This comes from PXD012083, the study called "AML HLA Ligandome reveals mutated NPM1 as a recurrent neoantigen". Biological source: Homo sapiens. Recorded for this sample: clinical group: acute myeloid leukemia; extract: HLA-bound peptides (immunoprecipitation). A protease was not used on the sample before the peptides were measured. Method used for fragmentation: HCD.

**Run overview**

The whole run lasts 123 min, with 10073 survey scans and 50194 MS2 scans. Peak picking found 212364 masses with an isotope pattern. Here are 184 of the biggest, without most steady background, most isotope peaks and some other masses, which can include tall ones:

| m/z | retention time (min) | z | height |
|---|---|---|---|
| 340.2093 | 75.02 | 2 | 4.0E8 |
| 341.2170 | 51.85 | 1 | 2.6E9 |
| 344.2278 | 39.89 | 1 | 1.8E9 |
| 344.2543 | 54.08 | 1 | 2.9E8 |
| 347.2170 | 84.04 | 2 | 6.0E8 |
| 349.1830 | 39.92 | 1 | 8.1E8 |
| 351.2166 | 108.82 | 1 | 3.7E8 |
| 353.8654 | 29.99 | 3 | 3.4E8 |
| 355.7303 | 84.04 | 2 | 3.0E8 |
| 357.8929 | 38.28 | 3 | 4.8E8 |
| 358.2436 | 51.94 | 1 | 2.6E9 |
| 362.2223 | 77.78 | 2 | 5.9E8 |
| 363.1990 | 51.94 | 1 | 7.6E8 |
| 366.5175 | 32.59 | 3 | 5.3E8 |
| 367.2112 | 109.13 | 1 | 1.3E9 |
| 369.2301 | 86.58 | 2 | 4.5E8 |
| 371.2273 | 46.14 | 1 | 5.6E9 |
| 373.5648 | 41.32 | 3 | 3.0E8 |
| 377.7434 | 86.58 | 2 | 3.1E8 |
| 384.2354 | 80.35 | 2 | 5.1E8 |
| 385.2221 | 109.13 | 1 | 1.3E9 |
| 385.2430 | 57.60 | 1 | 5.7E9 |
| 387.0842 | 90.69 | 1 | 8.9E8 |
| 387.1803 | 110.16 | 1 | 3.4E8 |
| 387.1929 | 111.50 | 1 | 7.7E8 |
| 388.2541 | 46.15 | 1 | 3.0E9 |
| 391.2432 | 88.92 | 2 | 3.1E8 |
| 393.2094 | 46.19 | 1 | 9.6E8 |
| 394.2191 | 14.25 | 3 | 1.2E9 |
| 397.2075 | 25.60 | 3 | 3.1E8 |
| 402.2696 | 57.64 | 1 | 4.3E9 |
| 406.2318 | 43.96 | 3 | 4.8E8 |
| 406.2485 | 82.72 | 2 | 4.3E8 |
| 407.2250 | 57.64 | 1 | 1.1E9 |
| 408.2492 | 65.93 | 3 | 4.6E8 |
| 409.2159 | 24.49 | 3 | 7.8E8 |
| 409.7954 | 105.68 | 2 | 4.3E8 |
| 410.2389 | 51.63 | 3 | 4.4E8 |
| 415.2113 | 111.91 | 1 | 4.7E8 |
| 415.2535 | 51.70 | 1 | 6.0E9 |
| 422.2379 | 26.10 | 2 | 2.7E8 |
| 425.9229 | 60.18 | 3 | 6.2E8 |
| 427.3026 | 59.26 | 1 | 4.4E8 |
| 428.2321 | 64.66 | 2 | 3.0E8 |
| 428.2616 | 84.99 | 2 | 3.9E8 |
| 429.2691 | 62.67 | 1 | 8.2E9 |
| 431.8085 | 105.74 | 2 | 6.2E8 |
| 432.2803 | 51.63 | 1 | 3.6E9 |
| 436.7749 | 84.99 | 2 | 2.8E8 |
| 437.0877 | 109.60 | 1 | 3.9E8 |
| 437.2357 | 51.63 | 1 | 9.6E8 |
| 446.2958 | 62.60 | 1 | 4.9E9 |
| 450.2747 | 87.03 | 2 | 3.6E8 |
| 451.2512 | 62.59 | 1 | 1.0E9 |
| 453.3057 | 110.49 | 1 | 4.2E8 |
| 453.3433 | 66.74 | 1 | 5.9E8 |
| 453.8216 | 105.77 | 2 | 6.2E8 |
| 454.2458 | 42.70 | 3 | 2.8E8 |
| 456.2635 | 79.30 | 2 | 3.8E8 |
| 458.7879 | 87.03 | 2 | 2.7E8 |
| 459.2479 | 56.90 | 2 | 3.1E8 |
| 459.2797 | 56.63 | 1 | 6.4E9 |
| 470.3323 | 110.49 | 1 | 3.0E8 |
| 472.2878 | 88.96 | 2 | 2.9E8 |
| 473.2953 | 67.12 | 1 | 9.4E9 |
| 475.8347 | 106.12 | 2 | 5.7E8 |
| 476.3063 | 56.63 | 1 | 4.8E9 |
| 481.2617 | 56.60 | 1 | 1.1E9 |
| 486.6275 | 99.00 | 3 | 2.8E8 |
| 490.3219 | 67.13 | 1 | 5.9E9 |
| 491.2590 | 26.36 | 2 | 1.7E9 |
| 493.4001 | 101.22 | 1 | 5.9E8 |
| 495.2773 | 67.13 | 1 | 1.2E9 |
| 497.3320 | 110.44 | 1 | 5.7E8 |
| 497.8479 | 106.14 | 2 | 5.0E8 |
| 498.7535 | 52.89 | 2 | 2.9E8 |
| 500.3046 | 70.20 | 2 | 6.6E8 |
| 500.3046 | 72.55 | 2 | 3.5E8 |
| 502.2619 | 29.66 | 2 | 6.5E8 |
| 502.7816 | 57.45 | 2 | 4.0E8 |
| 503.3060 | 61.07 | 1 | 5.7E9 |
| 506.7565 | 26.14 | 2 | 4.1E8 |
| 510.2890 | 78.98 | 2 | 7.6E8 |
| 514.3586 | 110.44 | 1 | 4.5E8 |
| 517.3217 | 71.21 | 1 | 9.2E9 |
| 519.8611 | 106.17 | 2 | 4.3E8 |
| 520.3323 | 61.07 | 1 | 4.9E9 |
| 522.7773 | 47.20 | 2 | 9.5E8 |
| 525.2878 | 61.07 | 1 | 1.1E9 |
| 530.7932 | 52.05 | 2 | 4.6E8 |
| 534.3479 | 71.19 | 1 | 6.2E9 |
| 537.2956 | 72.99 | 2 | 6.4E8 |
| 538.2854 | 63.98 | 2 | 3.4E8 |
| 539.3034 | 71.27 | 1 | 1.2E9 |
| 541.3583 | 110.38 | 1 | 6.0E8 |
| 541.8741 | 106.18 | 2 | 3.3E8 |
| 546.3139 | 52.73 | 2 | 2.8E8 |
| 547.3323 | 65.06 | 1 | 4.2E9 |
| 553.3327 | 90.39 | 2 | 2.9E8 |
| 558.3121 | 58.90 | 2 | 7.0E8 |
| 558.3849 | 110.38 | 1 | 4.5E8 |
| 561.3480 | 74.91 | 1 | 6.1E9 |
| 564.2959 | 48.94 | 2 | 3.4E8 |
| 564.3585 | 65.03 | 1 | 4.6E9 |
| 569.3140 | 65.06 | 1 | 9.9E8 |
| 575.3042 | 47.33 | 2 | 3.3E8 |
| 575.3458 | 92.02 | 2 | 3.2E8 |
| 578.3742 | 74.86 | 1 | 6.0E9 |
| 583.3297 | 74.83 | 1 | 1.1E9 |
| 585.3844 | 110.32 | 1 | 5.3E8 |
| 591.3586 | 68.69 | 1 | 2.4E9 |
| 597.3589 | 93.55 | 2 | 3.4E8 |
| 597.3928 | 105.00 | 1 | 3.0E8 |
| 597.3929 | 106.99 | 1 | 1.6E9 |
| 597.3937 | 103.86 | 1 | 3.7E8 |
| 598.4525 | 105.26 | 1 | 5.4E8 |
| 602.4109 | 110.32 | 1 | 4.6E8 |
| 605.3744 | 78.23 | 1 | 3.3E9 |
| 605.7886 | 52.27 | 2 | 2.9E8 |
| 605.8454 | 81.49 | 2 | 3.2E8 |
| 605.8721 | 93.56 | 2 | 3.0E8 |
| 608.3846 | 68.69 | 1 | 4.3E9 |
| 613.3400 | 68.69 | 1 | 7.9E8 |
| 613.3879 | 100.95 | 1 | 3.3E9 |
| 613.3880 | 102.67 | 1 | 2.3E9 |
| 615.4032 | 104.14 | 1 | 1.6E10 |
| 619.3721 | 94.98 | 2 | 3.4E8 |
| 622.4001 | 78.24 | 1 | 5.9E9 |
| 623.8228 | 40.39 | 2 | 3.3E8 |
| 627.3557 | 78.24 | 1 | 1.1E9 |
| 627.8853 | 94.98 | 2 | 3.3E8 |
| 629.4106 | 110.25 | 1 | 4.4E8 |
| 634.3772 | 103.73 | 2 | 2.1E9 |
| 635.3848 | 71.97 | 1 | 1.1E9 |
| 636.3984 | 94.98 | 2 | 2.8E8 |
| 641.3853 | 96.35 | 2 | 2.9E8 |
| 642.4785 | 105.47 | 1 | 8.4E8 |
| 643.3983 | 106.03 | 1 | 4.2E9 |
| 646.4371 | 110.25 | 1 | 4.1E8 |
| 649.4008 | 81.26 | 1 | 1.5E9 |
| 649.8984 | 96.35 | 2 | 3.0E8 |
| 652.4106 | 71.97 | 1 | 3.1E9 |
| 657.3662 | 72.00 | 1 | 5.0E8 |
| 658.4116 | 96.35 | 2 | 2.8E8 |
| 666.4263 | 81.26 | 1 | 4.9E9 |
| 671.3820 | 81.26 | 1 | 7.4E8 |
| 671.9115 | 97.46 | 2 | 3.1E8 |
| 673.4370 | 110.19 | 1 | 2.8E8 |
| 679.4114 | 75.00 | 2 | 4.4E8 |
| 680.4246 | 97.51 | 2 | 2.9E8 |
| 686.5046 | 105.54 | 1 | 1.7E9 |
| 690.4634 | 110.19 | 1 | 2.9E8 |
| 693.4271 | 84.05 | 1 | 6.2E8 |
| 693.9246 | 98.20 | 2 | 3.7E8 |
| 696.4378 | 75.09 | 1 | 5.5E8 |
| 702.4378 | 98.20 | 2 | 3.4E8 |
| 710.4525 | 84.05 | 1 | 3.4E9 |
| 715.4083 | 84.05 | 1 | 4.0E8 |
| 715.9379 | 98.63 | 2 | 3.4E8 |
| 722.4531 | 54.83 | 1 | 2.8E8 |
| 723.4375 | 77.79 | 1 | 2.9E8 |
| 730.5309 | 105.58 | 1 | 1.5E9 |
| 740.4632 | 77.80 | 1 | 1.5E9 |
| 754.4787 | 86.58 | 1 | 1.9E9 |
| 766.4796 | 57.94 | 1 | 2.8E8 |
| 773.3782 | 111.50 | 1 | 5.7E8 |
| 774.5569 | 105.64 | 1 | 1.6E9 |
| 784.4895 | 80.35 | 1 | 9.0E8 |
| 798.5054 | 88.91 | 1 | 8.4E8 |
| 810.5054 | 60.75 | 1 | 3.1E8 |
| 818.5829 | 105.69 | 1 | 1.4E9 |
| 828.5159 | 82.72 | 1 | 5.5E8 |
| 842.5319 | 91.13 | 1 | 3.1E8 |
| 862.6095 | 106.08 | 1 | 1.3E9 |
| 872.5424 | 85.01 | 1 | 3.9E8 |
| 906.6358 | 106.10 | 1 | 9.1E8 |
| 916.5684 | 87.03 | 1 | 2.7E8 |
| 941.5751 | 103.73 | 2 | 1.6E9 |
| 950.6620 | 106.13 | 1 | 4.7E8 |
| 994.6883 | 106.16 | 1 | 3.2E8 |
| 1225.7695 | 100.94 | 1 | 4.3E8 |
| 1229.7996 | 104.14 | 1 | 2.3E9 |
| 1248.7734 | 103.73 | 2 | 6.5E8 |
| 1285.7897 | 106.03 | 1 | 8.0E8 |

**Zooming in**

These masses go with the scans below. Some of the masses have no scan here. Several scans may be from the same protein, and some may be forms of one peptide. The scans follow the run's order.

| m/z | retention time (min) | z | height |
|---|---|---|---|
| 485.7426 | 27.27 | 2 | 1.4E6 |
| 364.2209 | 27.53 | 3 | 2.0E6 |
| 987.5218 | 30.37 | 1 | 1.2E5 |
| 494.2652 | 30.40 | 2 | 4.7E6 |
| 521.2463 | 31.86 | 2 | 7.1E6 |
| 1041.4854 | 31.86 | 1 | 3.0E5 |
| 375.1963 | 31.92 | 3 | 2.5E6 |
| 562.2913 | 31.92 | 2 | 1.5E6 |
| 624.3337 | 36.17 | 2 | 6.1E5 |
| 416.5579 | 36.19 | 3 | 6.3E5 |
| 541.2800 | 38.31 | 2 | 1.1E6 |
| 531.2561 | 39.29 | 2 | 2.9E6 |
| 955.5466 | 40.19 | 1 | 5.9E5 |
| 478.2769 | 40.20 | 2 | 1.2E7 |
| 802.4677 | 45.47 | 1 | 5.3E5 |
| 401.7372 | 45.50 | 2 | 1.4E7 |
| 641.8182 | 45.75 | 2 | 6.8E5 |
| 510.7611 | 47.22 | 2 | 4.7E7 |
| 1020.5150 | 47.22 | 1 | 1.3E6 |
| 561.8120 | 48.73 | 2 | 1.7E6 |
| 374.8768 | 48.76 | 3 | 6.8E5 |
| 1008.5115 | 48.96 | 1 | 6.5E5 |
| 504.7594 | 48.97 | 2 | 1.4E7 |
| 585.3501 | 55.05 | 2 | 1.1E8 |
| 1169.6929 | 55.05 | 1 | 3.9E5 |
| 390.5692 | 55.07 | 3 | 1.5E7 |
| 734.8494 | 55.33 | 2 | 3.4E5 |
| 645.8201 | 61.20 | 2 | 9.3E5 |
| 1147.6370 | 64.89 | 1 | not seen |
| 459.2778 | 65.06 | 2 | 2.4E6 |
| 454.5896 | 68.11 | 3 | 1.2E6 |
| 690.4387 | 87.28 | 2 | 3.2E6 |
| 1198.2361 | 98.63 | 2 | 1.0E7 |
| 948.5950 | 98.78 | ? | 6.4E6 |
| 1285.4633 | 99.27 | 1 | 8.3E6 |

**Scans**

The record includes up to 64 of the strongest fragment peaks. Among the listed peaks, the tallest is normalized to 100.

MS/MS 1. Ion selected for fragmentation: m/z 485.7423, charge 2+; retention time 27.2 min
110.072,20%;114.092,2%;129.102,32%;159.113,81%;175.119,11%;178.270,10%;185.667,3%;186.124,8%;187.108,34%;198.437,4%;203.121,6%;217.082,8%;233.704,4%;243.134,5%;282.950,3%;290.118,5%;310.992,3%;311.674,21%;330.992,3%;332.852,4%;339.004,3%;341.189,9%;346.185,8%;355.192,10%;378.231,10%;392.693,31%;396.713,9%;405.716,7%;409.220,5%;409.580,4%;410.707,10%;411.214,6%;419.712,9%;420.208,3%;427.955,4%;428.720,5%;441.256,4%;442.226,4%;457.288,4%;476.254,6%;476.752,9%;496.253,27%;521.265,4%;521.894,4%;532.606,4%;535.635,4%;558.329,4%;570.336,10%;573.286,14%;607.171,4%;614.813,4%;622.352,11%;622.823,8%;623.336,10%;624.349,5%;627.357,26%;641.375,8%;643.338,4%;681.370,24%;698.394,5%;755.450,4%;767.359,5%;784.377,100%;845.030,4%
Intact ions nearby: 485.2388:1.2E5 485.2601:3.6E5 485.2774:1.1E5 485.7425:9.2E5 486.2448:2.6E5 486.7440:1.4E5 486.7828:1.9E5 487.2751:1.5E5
Assigned peaks:
y1	175.119
y3	409.220
y4	496.253
y5	624.349
y6	681.370
y6++	341.189
y7	784.377
y7++	392.693
y8++	442.226
b2	187.108
b3	290.118
y7-NH3	767.359
a2	159.113
internal GK	186.124
First choice: SVCGKSFSR 99%
Source protein: Zinc finger protein 8 (ZNF8, P17098)

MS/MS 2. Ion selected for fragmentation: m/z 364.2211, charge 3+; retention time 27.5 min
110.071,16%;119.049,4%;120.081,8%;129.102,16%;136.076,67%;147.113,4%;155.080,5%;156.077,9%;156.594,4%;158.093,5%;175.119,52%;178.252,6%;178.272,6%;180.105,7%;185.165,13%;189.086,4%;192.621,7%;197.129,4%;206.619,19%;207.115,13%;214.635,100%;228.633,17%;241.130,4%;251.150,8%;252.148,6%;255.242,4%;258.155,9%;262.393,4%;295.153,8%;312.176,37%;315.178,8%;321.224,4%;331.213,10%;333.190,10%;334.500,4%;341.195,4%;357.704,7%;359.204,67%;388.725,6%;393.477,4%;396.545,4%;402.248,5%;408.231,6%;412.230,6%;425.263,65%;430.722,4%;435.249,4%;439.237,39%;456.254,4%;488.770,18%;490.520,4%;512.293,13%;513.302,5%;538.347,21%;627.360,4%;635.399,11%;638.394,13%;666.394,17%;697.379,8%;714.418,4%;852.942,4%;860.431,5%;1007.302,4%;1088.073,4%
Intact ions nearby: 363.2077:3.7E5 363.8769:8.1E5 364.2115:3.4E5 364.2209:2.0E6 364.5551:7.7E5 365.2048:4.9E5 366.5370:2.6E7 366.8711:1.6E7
Assigned peaks:
y1	175.119
y2	312.176
y2++	156.594
y3	425.263
y4	538.347
y5	635.399
b2	258.155
b3	359.204
b3++	180.105
b4	456.254
b4++	228.633
b6	666.394
y1-NH3	158.093
y2-NH3	295.153
y3-NH3	408.231
b2-NH3	241.130
b3-H2O	341.195
b4-NH3	439.237
a3	331.213
internal IH	251.150
imm(H)	110.071
First choice: TRTPPIIHR 99%
Source protein: Serine/threonine-protein kinase WNK1 (WNK1, Q9H4A3) (or a close relative)

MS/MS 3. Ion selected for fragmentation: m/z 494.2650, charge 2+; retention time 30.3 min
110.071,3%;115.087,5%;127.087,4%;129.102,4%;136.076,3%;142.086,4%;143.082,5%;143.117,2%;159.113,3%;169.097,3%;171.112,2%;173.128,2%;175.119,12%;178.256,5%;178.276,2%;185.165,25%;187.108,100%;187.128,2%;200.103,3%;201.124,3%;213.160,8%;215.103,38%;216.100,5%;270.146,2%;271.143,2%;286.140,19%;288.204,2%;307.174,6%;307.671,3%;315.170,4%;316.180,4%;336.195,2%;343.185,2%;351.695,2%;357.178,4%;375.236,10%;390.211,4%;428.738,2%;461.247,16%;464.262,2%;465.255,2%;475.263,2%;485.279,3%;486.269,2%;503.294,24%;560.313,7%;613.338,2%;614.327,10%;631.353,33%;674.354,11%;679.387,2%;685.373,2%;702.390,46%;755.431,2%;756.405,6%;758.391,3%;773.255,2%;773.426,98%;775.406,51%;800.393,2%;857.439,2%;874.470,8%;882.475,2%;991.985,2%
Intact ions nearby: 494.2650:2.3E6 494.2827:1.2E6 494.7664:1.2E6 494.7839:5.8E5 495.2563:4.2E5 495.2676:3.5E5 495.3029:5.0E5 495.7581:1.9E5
Assigned peaks:
y1	175.119
y2	288.204
y3	375.236
y4	503.294
y5	631.353
y5++	316.180
y6	702.390
y6++	351.695
y7	773.426
b2	215.103
b3	286.140
b4	357.178
y4-H2O	485.279
y4-NH3	486.269
y5-H2O	613.338
y5-NH3	614.327
y5-H2O++	307.174
y6-NH3++	343.185
y7-NH3	756.405
a2	187.108
internal AA-CO	115.087
internal AA	143.082
internal VA-CO	143.117
internal VA	171.112
internal SL-CO	173.128
internal AQ	200.103
internal SL	201.124
internal QS	216.100
internal AAQ	271.143
First choice: DVAAQQSLR 99%
Source protein: Leucine-rich repeat-containing protein 41 (LRRC41, Q15345)

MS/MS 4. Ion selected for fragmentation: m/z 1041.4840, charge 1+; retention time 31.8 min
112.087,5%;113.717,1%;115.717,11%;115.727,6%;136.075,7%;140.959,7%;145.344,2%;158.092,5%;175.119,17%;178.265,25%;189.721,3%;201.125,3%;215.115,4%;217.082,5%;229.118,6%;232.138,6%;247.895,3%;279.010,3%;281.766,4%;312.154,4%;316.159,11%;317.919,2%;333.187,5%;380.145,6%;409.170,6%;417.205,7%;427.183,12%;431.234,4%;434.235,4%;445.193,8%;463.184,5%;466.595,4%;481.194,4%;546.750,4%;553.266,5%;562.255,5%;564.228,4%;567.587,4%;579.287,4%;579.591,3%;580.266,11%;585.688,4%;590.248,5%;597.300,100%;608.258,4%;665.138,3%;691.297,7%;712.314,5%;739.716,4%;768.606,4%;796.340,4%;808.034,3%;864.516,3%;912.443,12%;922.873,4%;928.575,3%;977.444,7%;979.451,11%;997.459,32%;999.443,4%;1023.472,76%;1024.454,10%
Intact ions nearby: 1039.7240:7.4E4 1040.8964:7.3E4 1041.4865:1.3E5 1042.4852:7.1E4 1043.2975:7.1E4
Assigned peaks:
y1	175.119
y2	232.138
y3	333.187
y4	434.235
y5	597.300
y8	912.443
b2	229.118
b4	445.193
b5	608.258
y4-NH3	417.205
y5-H2O	579.287
y5-NH3	580.266
y7-NH3	796.340
b4-H2O	427.183
b5-H2O	590.248
b6-H2O	691.297
a2	201.125
prec-H2O	1023.472
prec-NH3	1024.454
internal TD	217.082
internal TDY	380.145
internal TDYT	481.194
imm(R-NH3)	112.087
imm(Y)	136.075
First choice: EVTDYTTGR 99%
Source protein: Long-chain-fatty-acid--CoA ligase 4 (ACSL4, O60488)

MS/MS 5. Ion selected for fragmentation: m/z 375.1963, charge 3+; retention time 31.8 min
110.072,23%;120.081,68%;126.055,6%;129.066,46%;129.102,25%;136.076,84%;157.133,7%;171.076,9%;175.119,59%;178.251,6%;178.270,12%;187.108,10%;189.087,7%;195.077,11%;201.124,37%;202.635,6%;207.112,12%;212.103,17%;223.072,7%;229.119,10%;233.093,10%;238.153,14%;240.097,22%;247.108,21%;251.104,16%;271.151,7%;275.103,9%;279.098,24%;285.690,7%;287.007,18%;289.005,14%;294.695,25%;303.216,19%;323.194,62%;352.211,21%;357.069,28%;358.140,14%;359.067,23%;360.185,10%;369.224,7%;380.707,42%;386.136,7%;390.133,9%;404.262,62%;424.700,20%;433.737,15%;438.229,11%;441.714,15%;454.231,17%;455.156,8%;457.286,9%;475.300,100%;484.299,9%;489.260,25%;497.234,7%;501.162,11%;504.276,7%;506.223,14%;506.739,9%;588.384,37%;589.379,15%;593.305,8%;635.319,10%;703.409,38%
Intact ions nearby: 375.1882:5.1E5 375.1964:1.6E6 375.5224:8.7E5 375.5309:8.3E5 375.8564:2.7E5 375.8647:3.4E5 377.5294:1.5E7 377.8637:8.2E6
Assigned peaks:
y1	175.119
y2	303.216
y3	404.262
y3++	202.635
y4	475.300
y4++	238.153
y5	588.384
y5++	294.695
y6	703.409
y6++	352.211
y7++	433.737
y4-H2O	457.286
y5-H2O++	285.690
y8-NH3++	489.260
b2-H2O	240.097
internal DL-CO	201.124
internal DL	229.119
internal YD-CO	251.104
internal YD	279.098
imm(Y)	136.076
First choice: EQYDLATKR 99%
Source protein: Golgi phosphoprotein 3 (GOLPH3, Q9H4A6)

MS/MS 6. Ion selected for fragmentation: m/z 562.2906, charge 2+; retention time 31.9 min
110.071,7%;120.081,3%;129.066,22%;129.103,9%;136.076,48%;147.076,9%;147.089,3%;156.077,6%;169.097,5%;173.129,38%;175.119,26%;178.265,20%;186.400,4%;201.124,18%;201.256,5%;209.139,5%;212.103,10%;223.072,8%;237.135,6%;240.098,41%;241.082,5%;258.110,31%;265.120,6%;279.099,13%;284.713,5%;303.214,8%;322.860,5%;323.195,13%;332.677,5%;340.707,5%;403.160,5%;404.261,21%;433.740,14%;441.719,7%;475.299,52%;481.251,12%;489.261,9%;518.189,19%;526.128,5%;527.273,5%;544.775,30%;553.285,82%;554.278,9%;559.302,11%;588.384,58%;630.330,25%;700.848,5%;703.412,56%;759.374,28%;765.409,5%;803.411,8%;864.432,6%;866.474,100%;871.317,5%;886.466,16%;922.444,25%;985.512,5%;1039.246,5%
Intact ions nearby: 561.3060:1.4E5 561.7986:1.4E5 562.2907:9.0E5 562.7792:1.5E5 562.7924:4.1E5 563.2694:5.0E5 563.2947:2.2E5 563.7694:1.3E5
Same neutral mass as scan 5, in a different charge state and at about the same time. The peaks in common include scan 5's y1, y2, y3, y4, y5, y6 and y7++.
Assigned peaks:
y1	175.119
y2	303.214
y3	404.261
y4	475.299
y5	588.384
y6	703.412
y7	866.474
y7++	433.740
b2	258.110
y8-NH3++	489.261
b2-H2O	240.098
b2-NH3	241.082
b3-H2O	403.160
b4-H2O	518.189
prec-H2O++	553.285
internal YD	279.099
imm(Y)	136.076
First choice: EQYDLATKR 99%
Source protein: Golgi phosphoprotein 3 (GOLPH3, Q9H4A6)

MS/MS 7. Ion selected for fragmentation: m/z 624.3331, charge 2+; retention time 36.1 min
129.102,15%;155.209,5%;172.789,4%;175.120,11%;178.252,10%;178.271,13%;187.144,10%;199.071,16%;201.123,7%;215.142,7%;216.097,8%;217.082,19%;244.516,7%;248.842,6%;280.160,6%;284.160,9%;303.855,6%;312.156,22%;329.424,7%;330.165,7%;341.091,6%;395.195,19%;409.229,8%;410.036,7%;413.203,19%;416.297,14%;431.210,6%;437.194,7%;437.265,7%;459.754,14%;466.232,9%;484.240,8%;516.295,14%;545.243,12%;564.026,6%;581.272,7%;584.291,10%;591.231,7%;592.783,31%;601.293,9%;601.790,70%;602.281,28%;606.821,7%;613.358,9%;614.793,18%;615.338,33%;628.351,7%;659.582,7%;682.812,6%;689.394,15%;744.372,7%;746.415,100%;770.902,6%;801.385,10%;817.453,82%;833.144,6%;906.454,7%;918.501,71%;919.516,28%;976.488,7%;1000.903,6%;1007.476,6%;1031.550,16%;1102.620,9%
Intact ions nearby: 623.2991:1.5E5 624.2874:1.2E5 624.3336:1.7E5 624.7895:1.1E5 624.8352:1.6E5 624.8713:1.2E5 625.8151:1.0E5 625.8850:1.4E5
Assigned peaks:
y1	175.120
y3	416.297
y6	689.394
y7	746.415
y8	817.453
y8++	409.229
y9	918.501
y9++	459.754
y10++	516.295
b2	217.082
b3	330.165
b4	431.210
b2-H2O	199.071
b3-H2O	312.156
b4-H2O	413.203
b5-H2O	484.240
internal SL	201.123
internal GGT	216.097
First choice: ESLTAGGTDLKR 99%
Source protein: Leucine-rich repeat-containing protein 41 (LRRC41, Q15345)

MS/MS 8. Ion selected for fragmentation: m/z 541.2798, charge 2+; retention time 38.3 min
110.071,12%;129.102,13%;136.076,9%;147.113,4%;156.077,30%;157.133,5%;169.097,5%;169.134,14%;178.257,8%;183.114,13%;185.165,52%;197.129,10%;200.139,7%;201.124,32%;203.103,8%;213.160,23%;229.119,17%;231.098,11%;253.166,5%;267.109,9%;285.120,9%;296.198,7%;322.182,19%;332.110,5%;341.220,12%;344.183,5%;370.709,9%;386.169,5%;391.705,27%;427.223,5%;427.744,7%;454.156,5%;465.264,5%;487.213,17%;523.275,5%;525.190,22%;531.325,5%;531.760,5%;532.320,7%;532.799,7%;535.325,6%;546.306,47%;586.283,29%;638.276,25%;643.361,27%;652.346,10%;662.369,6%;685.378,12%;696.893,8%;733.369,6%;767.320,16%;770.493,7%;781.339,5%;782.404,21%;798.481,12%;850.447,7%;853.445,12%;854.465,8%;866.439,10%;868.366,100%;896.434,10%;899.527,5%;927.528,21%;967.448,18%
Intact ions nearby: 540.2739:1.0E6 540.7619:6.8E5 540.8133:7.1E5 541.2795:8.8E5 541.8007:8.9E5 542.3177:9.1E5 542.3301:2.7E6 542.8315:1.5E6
Assigned peaks:
y1	156.077
y2	285.120
y3	386.169
y4	487.213
y5	586.283
y7	782.404
y7++	391.705
y8	853.445
y8++	427.223
b2	229.119
y2-H2O	267.109
a2	201.124
internal PVV	296.198
imm(H)	110.071
First choice: EVAPVVTTEH 99%
Source protein: Pyrroline-5-carboxylate reductase 3 (PYCR3, Q53H96)

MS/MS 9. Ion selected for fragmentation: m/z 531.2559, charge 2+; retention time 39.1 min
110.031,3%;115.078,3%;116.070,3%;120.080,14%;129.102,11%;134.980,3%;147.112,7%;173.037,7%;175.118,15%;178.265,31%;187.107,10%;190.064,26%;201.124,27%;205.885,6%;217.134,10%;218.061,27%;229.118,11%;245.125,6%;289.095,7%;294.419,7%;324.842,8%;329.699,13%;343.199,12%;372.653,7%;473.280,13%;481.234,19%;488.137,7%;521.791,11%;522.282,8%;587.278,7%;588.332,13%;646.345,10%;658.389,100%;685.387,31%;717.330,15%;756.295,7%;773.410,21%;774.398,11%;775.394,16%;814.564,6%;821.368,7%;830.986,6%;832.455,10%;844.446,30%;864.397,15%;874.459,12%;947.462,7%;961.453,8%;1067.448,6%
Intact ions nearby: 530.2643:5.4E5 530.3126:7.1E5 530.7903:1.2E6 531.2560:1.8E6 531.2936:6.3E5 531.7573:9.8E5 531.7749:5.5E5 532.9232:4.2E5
Assigned peaks:
y1	175.118
y6	658.389
y6++	329.699
y7	773.410
y8	844.446
y9	947.462
b2	218.061
b3	289.095
y4-NH3	473.280
a2	190.064
First choice: NCADPATLTR 99%
Source protein: Cyclin-dependent kinase inhibitor 2A (CDKN2A, P42771) (or a close relative)

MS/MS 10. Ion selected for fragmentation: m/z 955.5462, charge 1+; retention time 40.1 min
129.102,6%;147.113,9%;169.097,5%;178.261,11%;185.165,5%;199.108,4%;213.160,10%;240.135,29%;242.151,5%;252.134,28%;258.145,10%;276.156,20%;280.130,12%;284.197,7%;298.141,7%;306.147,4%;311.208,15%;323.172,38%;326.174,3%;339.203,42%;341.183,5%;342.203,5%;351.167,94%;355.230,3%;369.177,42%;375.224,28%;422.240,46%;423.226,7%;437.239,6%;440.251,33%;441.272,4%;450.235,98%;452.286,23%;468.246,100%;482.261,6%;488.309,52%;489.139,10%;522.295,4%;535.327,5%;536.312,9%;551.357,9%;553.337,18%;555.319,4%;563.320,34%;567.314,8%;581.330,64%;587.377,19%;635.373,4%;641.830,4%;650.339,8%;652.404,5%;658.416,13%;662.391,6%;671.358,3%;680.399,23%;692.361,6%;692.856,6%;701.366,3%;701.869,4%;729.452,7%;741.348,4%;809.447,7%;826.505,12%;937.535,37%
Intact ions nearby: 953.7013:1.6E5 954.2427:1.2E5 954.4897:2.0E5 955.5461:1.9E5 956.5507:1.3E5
Assigned peaks:
y1	147.113
y2	276.156
y3	375.224
y4	488.309
y5	587.377
y6	658.416
y7	729.452
y8	826.505
b3	298.141
b4	369.177
b5	468.246
b6	581.330
b7	680.399
b8	809.447
y1-H2O	129.102
y2-H2O	258.145
b4-H2O	351.167
b5-H2O	450.235
b6-H2O	563.320
b7-H2O	662.391
a2	199.108
a4	341.183
a5	440.251
a6	553.337
a7	652.404
prec-H2O	937.535
internal PA	169.097
internal VI-CO	185.165
internal VI	213.160
internal PAA	240.135
internal AAV	242.151
internal AVI	284.197
internal PAAV	339.203
internal IVE	342.203
internal VIVE	441.272
internal PAAVI	452.286
internal PAAVIV	551.357
First choice: EPAAVIVEK 99%
Source protein: Poly(A) polymerase gamma (PAPOLG, Q9BWT3)

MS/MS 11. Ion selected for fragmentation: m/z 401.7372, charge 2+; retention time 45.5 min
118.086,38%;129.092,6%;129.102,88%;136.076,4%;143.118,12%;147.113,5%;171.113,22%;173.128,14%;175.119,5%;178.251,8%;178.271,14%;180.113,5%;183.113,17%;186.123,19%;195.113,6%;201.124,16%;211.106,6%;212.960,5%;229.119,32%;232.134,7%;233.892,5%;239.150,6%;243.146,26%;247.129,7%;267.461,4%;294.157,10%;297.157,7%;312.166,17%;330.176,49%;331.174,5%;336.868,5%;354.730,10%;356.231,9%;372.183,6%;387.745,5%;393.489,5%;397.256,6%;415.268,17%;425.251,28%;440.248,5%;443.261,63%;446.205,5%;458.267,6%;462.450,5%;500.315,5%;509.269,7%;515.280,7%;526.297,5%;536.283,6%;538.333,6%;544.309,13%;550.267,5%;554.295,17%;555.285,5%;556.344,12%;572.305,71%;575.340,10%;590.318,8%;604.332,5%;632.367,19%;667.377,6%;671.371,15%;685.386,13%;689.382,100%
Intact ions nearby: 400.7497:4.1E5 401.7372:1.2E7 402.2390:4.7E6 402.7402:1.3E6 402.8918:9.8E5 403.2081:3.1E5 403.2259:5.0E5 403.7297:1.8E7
Assigned peaks:
y1	118.086
y2	247.129
y5	575.340
y6	632.367
y7	689.382
b2	171.113
b4	356.231
b5	443.261
b6	556.344
b7	685.386
y2-H2O	229.119
y7-H2O	671.371
b5-H2O	425.251
b6-H2O	538.333
b7-H2O	667.377
a2	143.118
a5	415.268
internal SL-CO	173.128
internal SL-H2O	183.113
internal GK	186.123
internal SL	201.124
internal GGK	243.146
internal GGKS	330.176
First choice: IGGKSLEV 99%
Source protein: Transmembrane protein 263 (TMEM263, Q8WUH6)

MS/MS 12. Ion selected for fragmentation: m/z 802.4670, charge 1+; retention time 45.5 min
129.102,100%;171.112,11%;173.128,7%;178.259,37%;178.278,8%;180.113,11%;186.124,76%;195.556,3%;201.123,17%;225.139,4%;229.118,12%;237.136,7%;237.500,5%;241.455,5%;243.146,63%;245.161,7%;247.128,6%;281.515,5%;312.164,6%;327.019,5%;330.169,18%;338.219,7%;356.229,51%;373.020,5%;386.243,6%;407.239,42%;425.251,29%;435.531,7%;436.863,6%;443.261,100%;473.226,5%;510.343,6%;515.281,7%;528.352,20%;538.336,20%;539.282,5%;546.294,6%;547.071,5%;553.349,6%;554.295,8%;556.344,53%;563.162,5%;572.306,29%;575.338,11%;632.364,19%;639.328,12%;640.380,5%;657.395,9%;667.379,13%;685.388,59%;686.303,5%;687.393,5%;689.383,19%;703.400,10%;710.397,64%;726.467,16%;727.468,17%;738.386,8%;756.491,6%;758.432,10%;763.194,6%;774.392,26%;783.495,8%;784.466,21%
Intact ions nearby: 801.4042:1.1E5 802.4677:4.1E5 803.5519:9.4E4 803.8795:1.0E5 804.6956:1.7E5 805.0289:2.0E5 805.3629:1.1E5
Same neutral mass as scan 11, at another charge and at about the same time. The peaks in common include scan 11's b4, b5, b6, b7, y2, y5, y6 and y7.
Assigned peaks:
y2	247.128
y5	575.338
y6	632.364
y7	689.383
b2	171.112
b4	356.229
b5	443.261
b6	556.344
b7	685.388
y2-H2O	229.118
b4-H2O	338.219
b5-H2O	425.251
b6-H2O	538.336
b7-H2O	667.379
a6	528.352
a7	657.395
prec-H2O	784.466
internal GGK	243.146
First choice: IGGKSLEV 99%
Source protein: Transmembrane protein 263 (TMEM263, Q8WUH6)

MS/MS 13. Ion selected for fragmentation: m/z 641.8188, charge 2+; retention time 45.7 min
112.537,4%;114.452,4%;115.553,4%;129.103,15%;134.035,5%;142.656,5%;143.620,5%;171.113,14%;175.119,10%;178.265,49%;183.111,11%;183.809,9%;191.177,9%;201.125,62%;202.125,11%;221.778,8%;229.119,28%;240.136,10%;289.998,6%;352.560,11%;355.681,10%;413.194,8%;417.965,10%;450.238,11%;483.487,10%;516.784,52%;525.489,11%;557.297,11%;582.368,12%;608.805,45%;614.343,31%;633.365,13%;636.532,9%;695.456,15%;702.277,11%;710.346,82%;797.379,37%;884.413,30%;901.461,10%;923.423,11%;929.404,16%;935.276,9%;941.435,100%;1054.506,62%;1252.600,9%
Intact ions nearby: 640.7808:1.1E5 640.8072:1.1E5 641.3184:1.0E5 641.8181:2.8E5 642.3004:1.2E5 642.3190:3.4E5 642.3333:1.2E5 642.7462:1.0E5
Assigned peaks:
y1	175.119
y4	450.238
y6	710.346
y6++	355.681
y7	797.379
y8	884.413
y9	941.435
y10	1054.506
b2	229.119
y9-H2O	923.423
a2	201.125
internal LG	171.113
First choice: EVLGSSPYTSSR 99%
Source protein: Proline-, glutamic acid- and leucine-rich protein 1 (PELP1, Q8IZL8)

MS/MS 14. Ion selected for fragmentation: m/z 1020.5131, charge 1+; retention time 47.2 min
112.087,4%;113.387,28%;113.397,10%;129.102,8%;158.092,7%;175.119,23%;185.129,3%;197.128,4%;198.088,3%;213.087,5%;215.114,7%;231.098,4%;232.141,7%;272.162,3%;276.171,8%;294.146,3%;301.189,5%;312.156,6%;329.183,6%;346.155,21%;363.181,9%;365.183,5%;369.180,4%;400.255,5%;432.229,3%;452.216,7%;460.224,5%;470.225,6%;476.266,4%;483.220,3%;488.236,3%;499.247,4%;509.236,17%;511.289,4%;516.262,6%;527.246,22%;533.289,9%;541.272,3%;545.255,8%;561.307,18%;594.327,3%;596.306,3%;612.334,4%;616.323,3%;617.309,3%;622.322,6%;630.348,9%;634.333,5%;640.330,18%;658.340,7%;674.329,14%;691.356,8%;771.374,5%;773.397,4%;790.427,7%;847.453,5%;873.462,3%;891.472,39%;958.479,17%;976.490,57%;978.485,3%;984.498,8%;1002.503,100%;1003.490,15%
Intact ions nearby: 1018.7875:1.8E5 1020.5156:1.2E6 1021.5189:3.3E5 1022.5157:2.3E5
Assigned peaks:
y1	175.119
y2	232.141
y3	363.181
y4	476.266
y5	533.289
y6	634.333
y7	691.356
y8	790.427
y9	891.472
b2	231.098
b5	488.236
b6	545.255
b7	658.340
y5-NH3	516.262
y6-H2O	616.323
y6-NH3	617.309
y7-NH3	674.329
y8-NH3	773.397
y9-H2O	873.462
b5-H2O	470.225
b6-H2O	527.246
b7-H2O	640.330
b8-H2O	771.374
a7	630.348
prec-H2O	1002.503
prec-NH3	1003.490
internal TGI	272.162
internal GTGI	329.183
imm(R-NH3)	112.087
First choice: ETVGTGIMGR 99%
Source protein: Type II inositol 1,4,5-trisphosphate 5-phosphatase (INPP5B, P32019)

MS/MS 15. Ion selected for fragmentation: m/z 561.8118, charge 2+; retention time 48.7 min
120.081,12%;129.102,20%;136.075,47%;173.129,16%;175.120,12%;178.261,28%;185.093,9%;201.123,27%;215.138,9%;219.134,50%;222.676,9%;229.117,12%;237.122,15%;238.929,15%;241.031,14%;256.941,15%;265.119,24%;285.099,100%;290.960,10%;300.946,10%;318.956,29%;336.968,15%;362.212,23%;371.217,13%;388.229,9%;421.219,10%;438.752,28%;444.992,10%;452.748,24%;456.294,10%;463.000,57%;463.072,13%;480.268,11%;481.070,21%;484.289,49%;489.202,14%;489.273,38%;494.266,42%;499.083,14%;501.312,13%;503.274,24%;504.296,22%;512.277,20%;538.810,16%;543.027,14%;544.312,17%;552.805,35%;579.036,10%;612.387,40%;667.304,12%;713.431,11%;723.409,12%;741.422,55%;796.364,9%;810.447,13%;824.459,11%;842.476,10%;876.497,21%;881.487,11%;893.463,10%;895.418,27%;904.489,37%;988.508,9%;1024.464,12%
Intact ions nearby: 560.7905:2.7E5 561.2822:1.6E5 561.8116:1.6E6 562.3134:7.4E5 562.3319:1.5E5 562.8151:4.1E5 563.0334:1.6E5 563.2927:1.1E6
Assigned peaks:
y2	219.134
y8++	504.296
b4	484.289
b5	612.387
b6	741.422
b6++	371.217
b7	904.489
b7++	452.748
b8++	503.274
y2-H2O	201.123
b6-H2O	723.409
b6-H2O++	362.212
b8-NH3	988.508
b8-H2O++	494.266
a4	456.294
a6	713.431
a7	876.497
prec-H2O++	552.805
imm(Y)	136.075
First choice: DRLVKEYTV 99%
Source protein: HAUS augmin-like complex subunit 4 (HAUS4, Q9H6D7)

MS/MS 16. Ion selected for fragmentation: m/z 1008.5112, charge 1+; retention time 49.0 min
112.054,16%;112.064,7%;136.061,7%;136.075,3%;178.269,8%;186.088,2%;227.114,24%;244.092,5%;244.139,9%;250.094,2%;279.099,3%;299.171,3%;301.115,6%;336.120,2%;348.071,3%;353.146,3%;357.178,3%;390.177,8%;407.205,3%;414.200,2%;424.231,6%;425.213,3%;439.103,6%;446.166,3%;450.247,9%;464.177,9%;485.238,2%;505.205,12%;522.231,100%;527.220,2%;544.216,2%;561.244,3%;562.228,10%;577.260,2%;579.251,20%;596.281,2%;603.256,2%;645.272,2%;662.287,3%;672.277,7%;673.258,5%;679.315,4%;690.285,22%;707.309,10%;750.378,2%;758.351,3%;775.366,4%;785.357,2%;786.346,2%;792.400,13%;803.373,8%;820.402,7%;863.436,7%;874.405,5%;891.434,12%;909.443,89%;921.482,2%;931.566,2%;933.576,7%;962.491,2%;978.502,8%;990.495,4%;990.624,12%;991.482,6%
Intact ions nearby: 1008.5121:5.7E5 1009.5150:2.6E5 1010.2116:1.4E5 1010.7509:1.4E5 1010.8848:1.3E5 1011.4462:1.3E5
Assigned peaks:
y8	921.482
b2	244.139
b3	407.205
b4	522.231
b5	579.251
b6	707.309
b7	820.402
b8	891.434
b4-NH3	505.205
b5-H2O	561.244
b5-NH3	562.228
b6-NH3	690.285
b7-NH3	803.373
b8-NH3	874.405
a6	679.315
a7	792.400
a8	863.436
prec-H2O	990.495
prec-NH3	991.482
internal GQ	186.088
internal YD	279.099
internal GQI	299.171
internal DGQ	301.115
internal YDG	336.120
internal DGQI	414.200
internal YDGQ	464.177
imm(Y)	136.075
First choice: SRYDGQIAV 99%
Source protein: Ubiquitin-like modifier-activating enzyme 7 (UBA7, P41226)

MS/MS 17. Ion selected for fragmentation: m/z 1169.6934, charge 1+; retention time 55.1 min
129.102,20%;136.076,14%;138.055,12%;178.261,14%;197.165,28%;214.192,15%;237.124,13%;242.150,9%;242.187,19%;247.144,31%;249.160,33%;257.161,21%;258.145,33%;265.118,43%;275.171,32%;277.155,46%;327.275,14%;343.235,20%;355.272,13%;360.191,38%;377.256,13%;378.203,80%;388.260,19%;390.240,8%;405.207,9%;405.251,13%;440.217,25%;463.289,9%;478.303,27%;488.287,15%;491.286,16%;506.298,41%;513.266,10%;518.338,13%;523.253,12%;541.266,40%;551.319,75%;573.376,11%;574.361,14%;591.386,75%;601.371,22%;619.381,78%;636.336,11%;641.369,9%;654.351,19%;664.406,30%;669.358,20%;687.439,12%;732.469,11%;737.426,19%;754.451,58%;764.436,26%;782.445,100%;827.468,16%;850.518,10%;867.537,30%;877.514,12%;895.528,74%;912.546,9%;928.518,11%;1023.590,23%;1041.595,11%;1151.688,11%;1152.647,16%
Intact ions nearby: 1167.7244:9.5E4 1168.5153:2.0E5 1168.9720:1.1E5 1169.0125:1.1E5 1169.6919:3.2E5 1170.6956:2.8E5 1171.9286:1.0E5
Assigned peaks:
y2	275.171
y4	551.319
b4	491.286
b5	619.381
b6	782.445
b7	895.528
b8	1023.590
y1-H2O	129.102
y2-H2O	257.161
b5-H2O	601.371
b6-H2O	764.436
b7-H2O	877.514
a4	463.289
a5	591.386
a6	754.451
a7	867.537
prec-H2O	1151.688
internal LTY-H2O	360.191
internal LTY	378.203
internal KYL	405.251
internal LTYK	506.298
imm(Y)	136.076
First choice: ILTYKYLQK 95%
Source protein: Mast/stem cell growth factor receptor Kit (KIT, P10721)

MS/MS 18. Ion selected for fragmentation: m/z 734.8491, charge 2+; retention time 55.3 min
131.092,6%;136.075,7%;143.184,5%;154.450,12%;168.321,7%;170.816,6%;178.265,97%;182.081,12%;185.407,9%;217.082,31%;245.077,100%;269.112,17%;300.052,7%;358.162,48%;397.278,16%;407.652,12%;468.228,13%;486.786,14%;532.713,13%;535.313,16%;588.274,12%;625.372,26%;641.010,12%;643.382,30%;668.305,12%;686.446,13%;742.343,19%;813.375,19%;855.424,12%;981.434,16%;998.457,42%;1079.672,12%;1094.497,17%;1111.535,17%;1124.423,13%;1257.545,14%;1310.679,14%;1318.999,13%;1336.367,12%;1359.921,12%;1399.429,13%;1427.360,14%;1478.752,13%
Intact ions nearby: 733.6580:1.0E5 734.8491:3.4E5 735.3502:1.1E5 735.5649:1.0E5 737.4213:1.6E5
Assigned peaks:
y1	182.081
y2	269.112
y7	742.343
y8	813.375
y10	998.457
y11	1111.535
b2	245.077
b3	358.162
y10-NH3	981.434
a2	217.082
imm(Y)	136.075
First choice: DELINAAKGSSNSY 99%
Source protein: Small ribosomal subunit protein uS7 (RPS5, P46782)

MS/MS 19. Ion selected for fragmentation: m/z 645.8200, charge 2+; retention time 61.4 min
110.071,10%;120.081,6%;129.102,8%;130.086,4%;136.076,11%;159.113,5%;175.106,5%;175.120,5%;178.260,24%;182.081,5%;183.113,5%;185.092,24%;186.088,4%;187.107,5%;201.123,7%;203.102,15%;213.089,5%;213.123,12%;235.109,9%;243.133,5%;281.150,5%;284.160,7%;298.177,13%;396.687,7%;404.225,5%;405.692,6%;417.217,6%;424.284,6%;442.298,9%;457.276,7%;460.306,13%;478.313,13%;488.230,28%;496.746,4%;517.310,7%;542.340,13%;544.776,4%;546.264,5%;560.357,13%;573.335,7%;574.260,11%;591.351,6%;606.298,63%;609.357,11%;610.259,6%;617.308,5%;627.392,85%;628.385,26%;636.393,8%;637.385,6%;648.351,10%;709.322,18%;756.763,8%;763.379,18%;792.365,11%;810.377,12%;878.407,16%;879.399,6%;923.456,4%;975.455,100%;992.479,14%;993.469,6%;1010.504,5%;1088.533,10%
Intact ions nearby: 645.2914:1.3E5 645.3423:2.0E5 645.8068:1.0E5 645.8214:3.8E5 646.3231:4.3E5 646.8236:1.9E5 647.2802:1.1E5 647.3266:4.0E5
Assigned peaks:
y1	175.120
y3	404.225
y4	517.310
y5	648.351
y6	763.379
y7	878.407
y8	975.455
y8++	488.230
y9	1088.533
y9++	544.776
b2	203.102
b2-H2O	185.092
b3-H2O	298.177
a2	175.106
First choice: TTLPDDMITQR 99%
Source protein: DnaJ homolog subfamily C member 1 (DNAJC1, Q96KC8)

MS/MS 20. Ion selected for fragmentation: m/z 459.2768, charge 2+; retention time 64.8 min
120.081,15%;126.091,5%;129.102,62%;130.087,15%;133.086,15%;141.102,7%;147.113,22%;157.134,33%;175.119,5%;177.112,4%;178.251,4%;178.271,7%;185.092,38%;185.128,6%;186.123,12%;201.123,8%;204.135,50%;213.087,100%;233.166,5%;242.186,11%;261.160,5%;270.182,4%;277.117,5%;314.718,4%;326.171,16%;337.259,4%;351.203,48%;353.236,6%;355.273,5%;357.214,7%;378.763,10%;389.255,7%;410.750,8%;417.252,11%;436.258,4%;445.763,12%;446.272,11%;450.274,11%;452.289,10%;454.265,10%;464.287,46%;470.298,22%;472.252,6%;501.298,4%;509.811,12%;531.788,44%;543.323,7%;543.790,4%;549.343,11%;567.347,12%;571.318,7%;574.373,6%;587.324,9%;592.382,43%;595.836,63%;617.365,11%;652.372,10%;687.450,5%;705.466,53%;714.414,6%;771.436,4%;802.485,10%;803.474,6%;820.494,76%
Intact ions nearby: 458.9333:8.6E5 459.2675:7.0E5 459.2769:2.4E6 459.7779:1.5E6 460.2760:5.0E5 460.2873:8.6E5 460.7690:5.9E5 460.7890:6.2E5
Assigned peaks:
y1	147.113
y2	204.135
y3	351.203
y4	464.287
y5	592.382
y6	705.466
y6++	353.236
y7	820.494
y7++	410.750
b2	213.087
b3	326.171
b4	454.265
b5	567.347
b6	714.414
b7	771.436
y1-H2O	129.102
y1-NH3	130.087
y2-H2O	186.123
y7-H2O	802.485
y7-NH3	803.474
b4-H2O	436.258
b5-H2O	549.343
a2	185.092
prec-H2O++	450.274
internal LF-CO	233.166
internal IK	242.186
internal LF	261.160
internal IKL	355.273
internal DIK	357.214
internal KLF	389.255
internal DIKL	470.298
imm(F)	120.081
First choice: PDIKLFGK 99%
Source protein: Small ribosomal subunit protein uS7 (RPS5, P46782)

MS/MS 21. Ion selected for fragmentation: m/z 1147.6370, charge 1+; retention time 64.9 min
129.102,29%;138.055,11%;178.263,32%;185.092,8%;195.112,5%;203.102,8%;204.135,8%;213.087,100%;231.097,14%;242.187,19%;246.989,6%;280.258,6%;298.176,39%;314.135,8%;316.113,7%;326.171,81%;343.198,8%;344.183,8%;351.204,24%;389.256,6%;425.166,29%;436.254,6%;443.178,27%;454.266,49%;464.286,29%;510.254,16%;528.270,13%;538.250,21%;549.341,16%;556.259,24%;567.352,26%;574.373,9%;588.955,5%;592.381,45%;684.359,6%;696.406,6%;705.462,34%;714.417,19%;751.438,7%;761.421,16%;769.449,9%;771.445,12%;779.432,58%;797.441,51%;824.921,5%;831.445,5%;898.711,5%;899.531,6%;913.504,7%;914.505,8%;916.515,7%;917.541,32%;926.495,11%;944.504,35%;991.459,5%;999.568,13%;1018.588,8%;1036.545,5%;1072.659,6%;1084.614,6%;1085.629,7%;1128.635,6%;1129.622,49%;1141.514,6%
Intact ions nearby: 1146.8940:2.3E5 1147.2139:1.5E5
Compared with scan 20, the neutral mass is about 230.09 Da heavier. The peaks in common include that scan's y2, y3, y4, y5 and y6. Moved by the same mass: scan 20's b2 to 443.178 (b4 here), b3 to 556.259 (b5 here), b4 to 684.359 (b6 here), b5 to 797.441 (b7 here), b6 to 944.504 (b8 here).
Assigned peaks:
y2	204.135
y3	351.204
y4	464.286
y5	592.381
y6	705.462
y8	917.541
y9	1018.588
b2	231.097
b4	443.178
b5	556.259
b6	684.359
b7	797.441
b8	944.504
y1-H2O	129.102
y8-H2O	899.531
b5-H2O	538.250
b7-H2O	779.432
b8-H2O	926.495
a2	203.102
a5	528.270
a7	769.449
a8	916.515
prec-H2O	1129.622
internal PD-CO	185.092
internal PD	213.087
internal IK	242.187
internal TPD	314.135
internal PDI	326.171
internal KLF	389.256
internal PDIK	454.266
internal PDIKL	567.352
internal PDIKLF	714.417
First choice: ETPDIKLFGK 99%
Source protein: Small ribosomal subunit protein uS7 (RPS5, P46782)

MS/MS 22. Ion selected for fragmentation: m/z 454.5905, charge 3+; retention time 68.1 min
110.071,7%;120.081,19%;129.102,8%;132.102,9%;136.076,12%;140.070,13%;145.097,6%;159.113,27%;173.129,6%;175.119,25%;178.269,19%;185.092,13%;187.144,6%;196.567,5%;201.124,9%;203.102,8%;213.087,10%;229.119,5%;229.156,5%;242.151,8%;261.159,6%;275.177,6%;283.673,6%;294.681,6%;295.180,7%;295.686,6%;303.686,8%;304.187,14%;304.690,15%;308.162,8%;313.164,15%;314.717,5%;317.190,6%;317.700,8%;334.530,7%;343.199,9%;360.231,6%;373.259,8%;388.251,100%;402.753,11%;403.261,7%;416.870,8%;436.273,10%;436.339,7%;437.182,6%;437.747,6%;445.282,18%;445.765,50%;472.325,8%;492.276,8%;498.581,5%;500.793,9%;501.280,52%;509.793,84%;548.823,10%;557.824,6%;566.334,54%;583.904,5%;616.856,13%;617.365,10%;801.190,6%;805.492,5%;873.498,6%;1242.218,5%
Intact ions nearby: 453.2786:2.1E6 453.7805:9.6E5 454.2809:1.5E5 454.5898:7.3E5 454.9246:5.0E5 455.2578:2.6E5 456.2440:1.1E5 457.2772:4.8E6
Assigned peaks:
y1	175.119
y3	373.259
y4	472.325
y5++	314.717
y6++	388.251
y7++	445.765
y8++	509.793
y9++	566.334
y10++	616.856
y7-NH3	873.498
y8-H2O++	500.793
y8-NH3++	501.280
y9-NH3++	557.824
b2-H2O	213.087
a2	203.102
internal LQ	242.151
internal TLQ	343.199
imm(F)	120.081
First choice: ETLQDFRVVVR 99%
Source protein: DIS3-like exonuclease 1 (DIS3L, Q8TF46)

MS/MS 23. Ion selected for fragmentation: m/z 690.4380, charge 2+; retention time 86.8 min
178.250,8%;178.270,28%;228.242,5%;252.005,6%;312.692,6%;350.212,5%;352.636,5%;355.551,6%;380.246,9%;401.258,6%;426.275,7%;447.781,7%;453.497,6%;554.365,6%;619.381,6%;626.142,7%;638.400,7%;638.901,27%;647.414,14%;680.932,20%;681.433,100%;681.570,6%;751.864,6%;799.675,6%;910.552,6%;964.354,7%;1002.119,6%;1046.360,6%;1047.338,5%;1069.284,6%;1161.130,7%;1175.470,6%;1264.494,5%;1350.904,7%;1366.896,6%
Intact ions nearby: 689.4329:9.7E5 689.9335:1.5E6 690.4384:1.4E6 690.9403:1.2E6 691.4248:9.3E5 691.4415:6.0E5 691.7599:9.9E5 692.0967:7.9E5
Assigned peaks: no assignments
First choice: unknown

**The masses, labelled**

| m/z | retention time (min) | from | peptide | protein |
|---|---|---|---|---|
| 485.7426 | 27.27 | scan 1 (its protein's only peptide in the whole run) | SVCGKSFSR | ZNF8 (rests on one peptide) |
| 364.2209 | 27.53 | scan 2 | TRTPPIIHR | WNK1 (or a close relative) |
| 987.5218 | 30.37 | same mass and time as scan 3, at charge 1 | DVAAQQSLR | LRRC41 |
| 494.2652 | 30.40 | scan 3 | DVAAQQSLR | LRRC41 |
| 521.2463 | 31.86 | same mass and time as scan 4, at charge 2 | EVTDYTTGR | ACSL4 |
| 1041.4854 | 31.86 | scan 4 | EVTDYTTGR | ACSL4 |
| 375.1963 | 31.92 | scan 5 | EQYDLATKR | GOLPH3 |
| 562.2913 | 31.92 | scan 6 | EQYDLATKR | GOLPH3 |
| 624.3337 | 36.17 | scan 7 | ESLTAGGTDLKR | LRRC41 |
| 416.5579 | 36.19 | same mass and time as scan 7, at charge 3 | ESLTAGGTDLKR | LRRC41 |
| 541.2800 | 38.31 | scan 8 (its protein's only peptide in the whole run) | EVAPVVTTEH | PYCR3 (rests on one peptide) |
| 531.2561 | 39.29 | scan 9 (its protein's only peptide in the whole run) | NCADPATLTR | CDKN2A (or a close relative) (rests on one peptide) |
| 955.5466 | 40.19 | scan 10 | EPAAVIVEK | PAPOLG |
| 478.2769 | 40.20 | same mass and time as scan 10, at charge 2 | EPAAVIVEK | PAPOLG |
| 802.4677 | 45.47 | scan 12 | IGGKSLEV | TMEM263 |
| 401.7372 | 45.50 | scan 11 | IGGKSLEV | TMEM263 |
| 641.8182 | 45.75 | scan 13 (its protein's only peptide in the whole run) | EVLGSSPYTSSR | PELP1 (rests on one peptide) |
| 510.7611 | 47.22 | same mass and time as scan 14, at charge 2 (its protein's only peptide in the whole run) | ETVGTGIMGR | INPP5B (rests on one peptide) |
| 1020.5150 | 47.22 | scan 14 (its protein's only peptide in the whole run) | ETVGTGIMGR | INPP5B (rests on one peptide) |
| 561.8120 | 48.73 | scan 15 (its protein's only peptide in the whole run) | DRLVKEYTV | HAUS4 (rests on one peptide) |
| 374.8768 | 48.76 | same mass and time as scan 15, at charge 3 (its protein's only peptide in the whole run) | DRLVKEYTV | HAUS4 (rests on one peptide) |
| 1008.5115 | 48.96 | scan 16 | SRYDGQIAV | UBA7 |
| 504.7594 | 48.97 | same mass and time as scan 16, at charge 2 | SRYDGQIAV | UBA7 |
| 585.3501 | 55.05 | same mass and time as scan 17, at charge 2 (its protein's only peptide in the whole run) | ILTYKYLQK | KIT (rests on one peptide) |
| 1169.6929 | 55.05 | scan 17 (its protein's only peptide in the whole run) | ILTYKYLQK | KIT (rests on one peptide) |
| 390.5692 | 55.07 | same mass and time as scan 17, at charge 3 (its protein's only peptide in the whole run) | ILTYKYLQK | KIT (rests on one peptide) |
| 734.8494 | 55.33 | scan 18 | DELINAAKGSSNSY | RPS5 |
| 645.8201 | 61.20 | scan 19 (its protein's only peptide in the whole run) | TTLPDDMITQR | DNAJC1 (rests on one peptide) |
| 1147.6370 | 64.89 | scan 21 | ETPDIKLFGK | RPS5 |
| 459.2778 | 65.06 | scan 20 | PDIKLFGK | RPS5 |
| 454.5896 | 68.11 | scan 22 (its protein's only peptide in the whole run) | ETLQDFRVVVR | DIS3L (rests on one peptide) |
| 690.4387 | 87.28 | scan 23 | unassigned | - |
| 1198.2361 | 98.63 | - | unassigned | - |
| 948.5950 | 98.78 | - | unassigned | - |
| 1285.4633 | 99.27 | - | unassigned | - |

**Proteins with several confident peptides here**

- Scans 3 and 7: 2 peptides of Leucine-rich repeat-containing protein 41 (LRRC41, Q15345). These scans cover residues 207-215 and 329-340 of its 812 residues.
- Scans 18, 20 and 21: 3 peptides of Small ribosomal subunit protein uS7 (RPS5, P46782). These scans cover residues 13-22 and 175-188 of its 204 residues.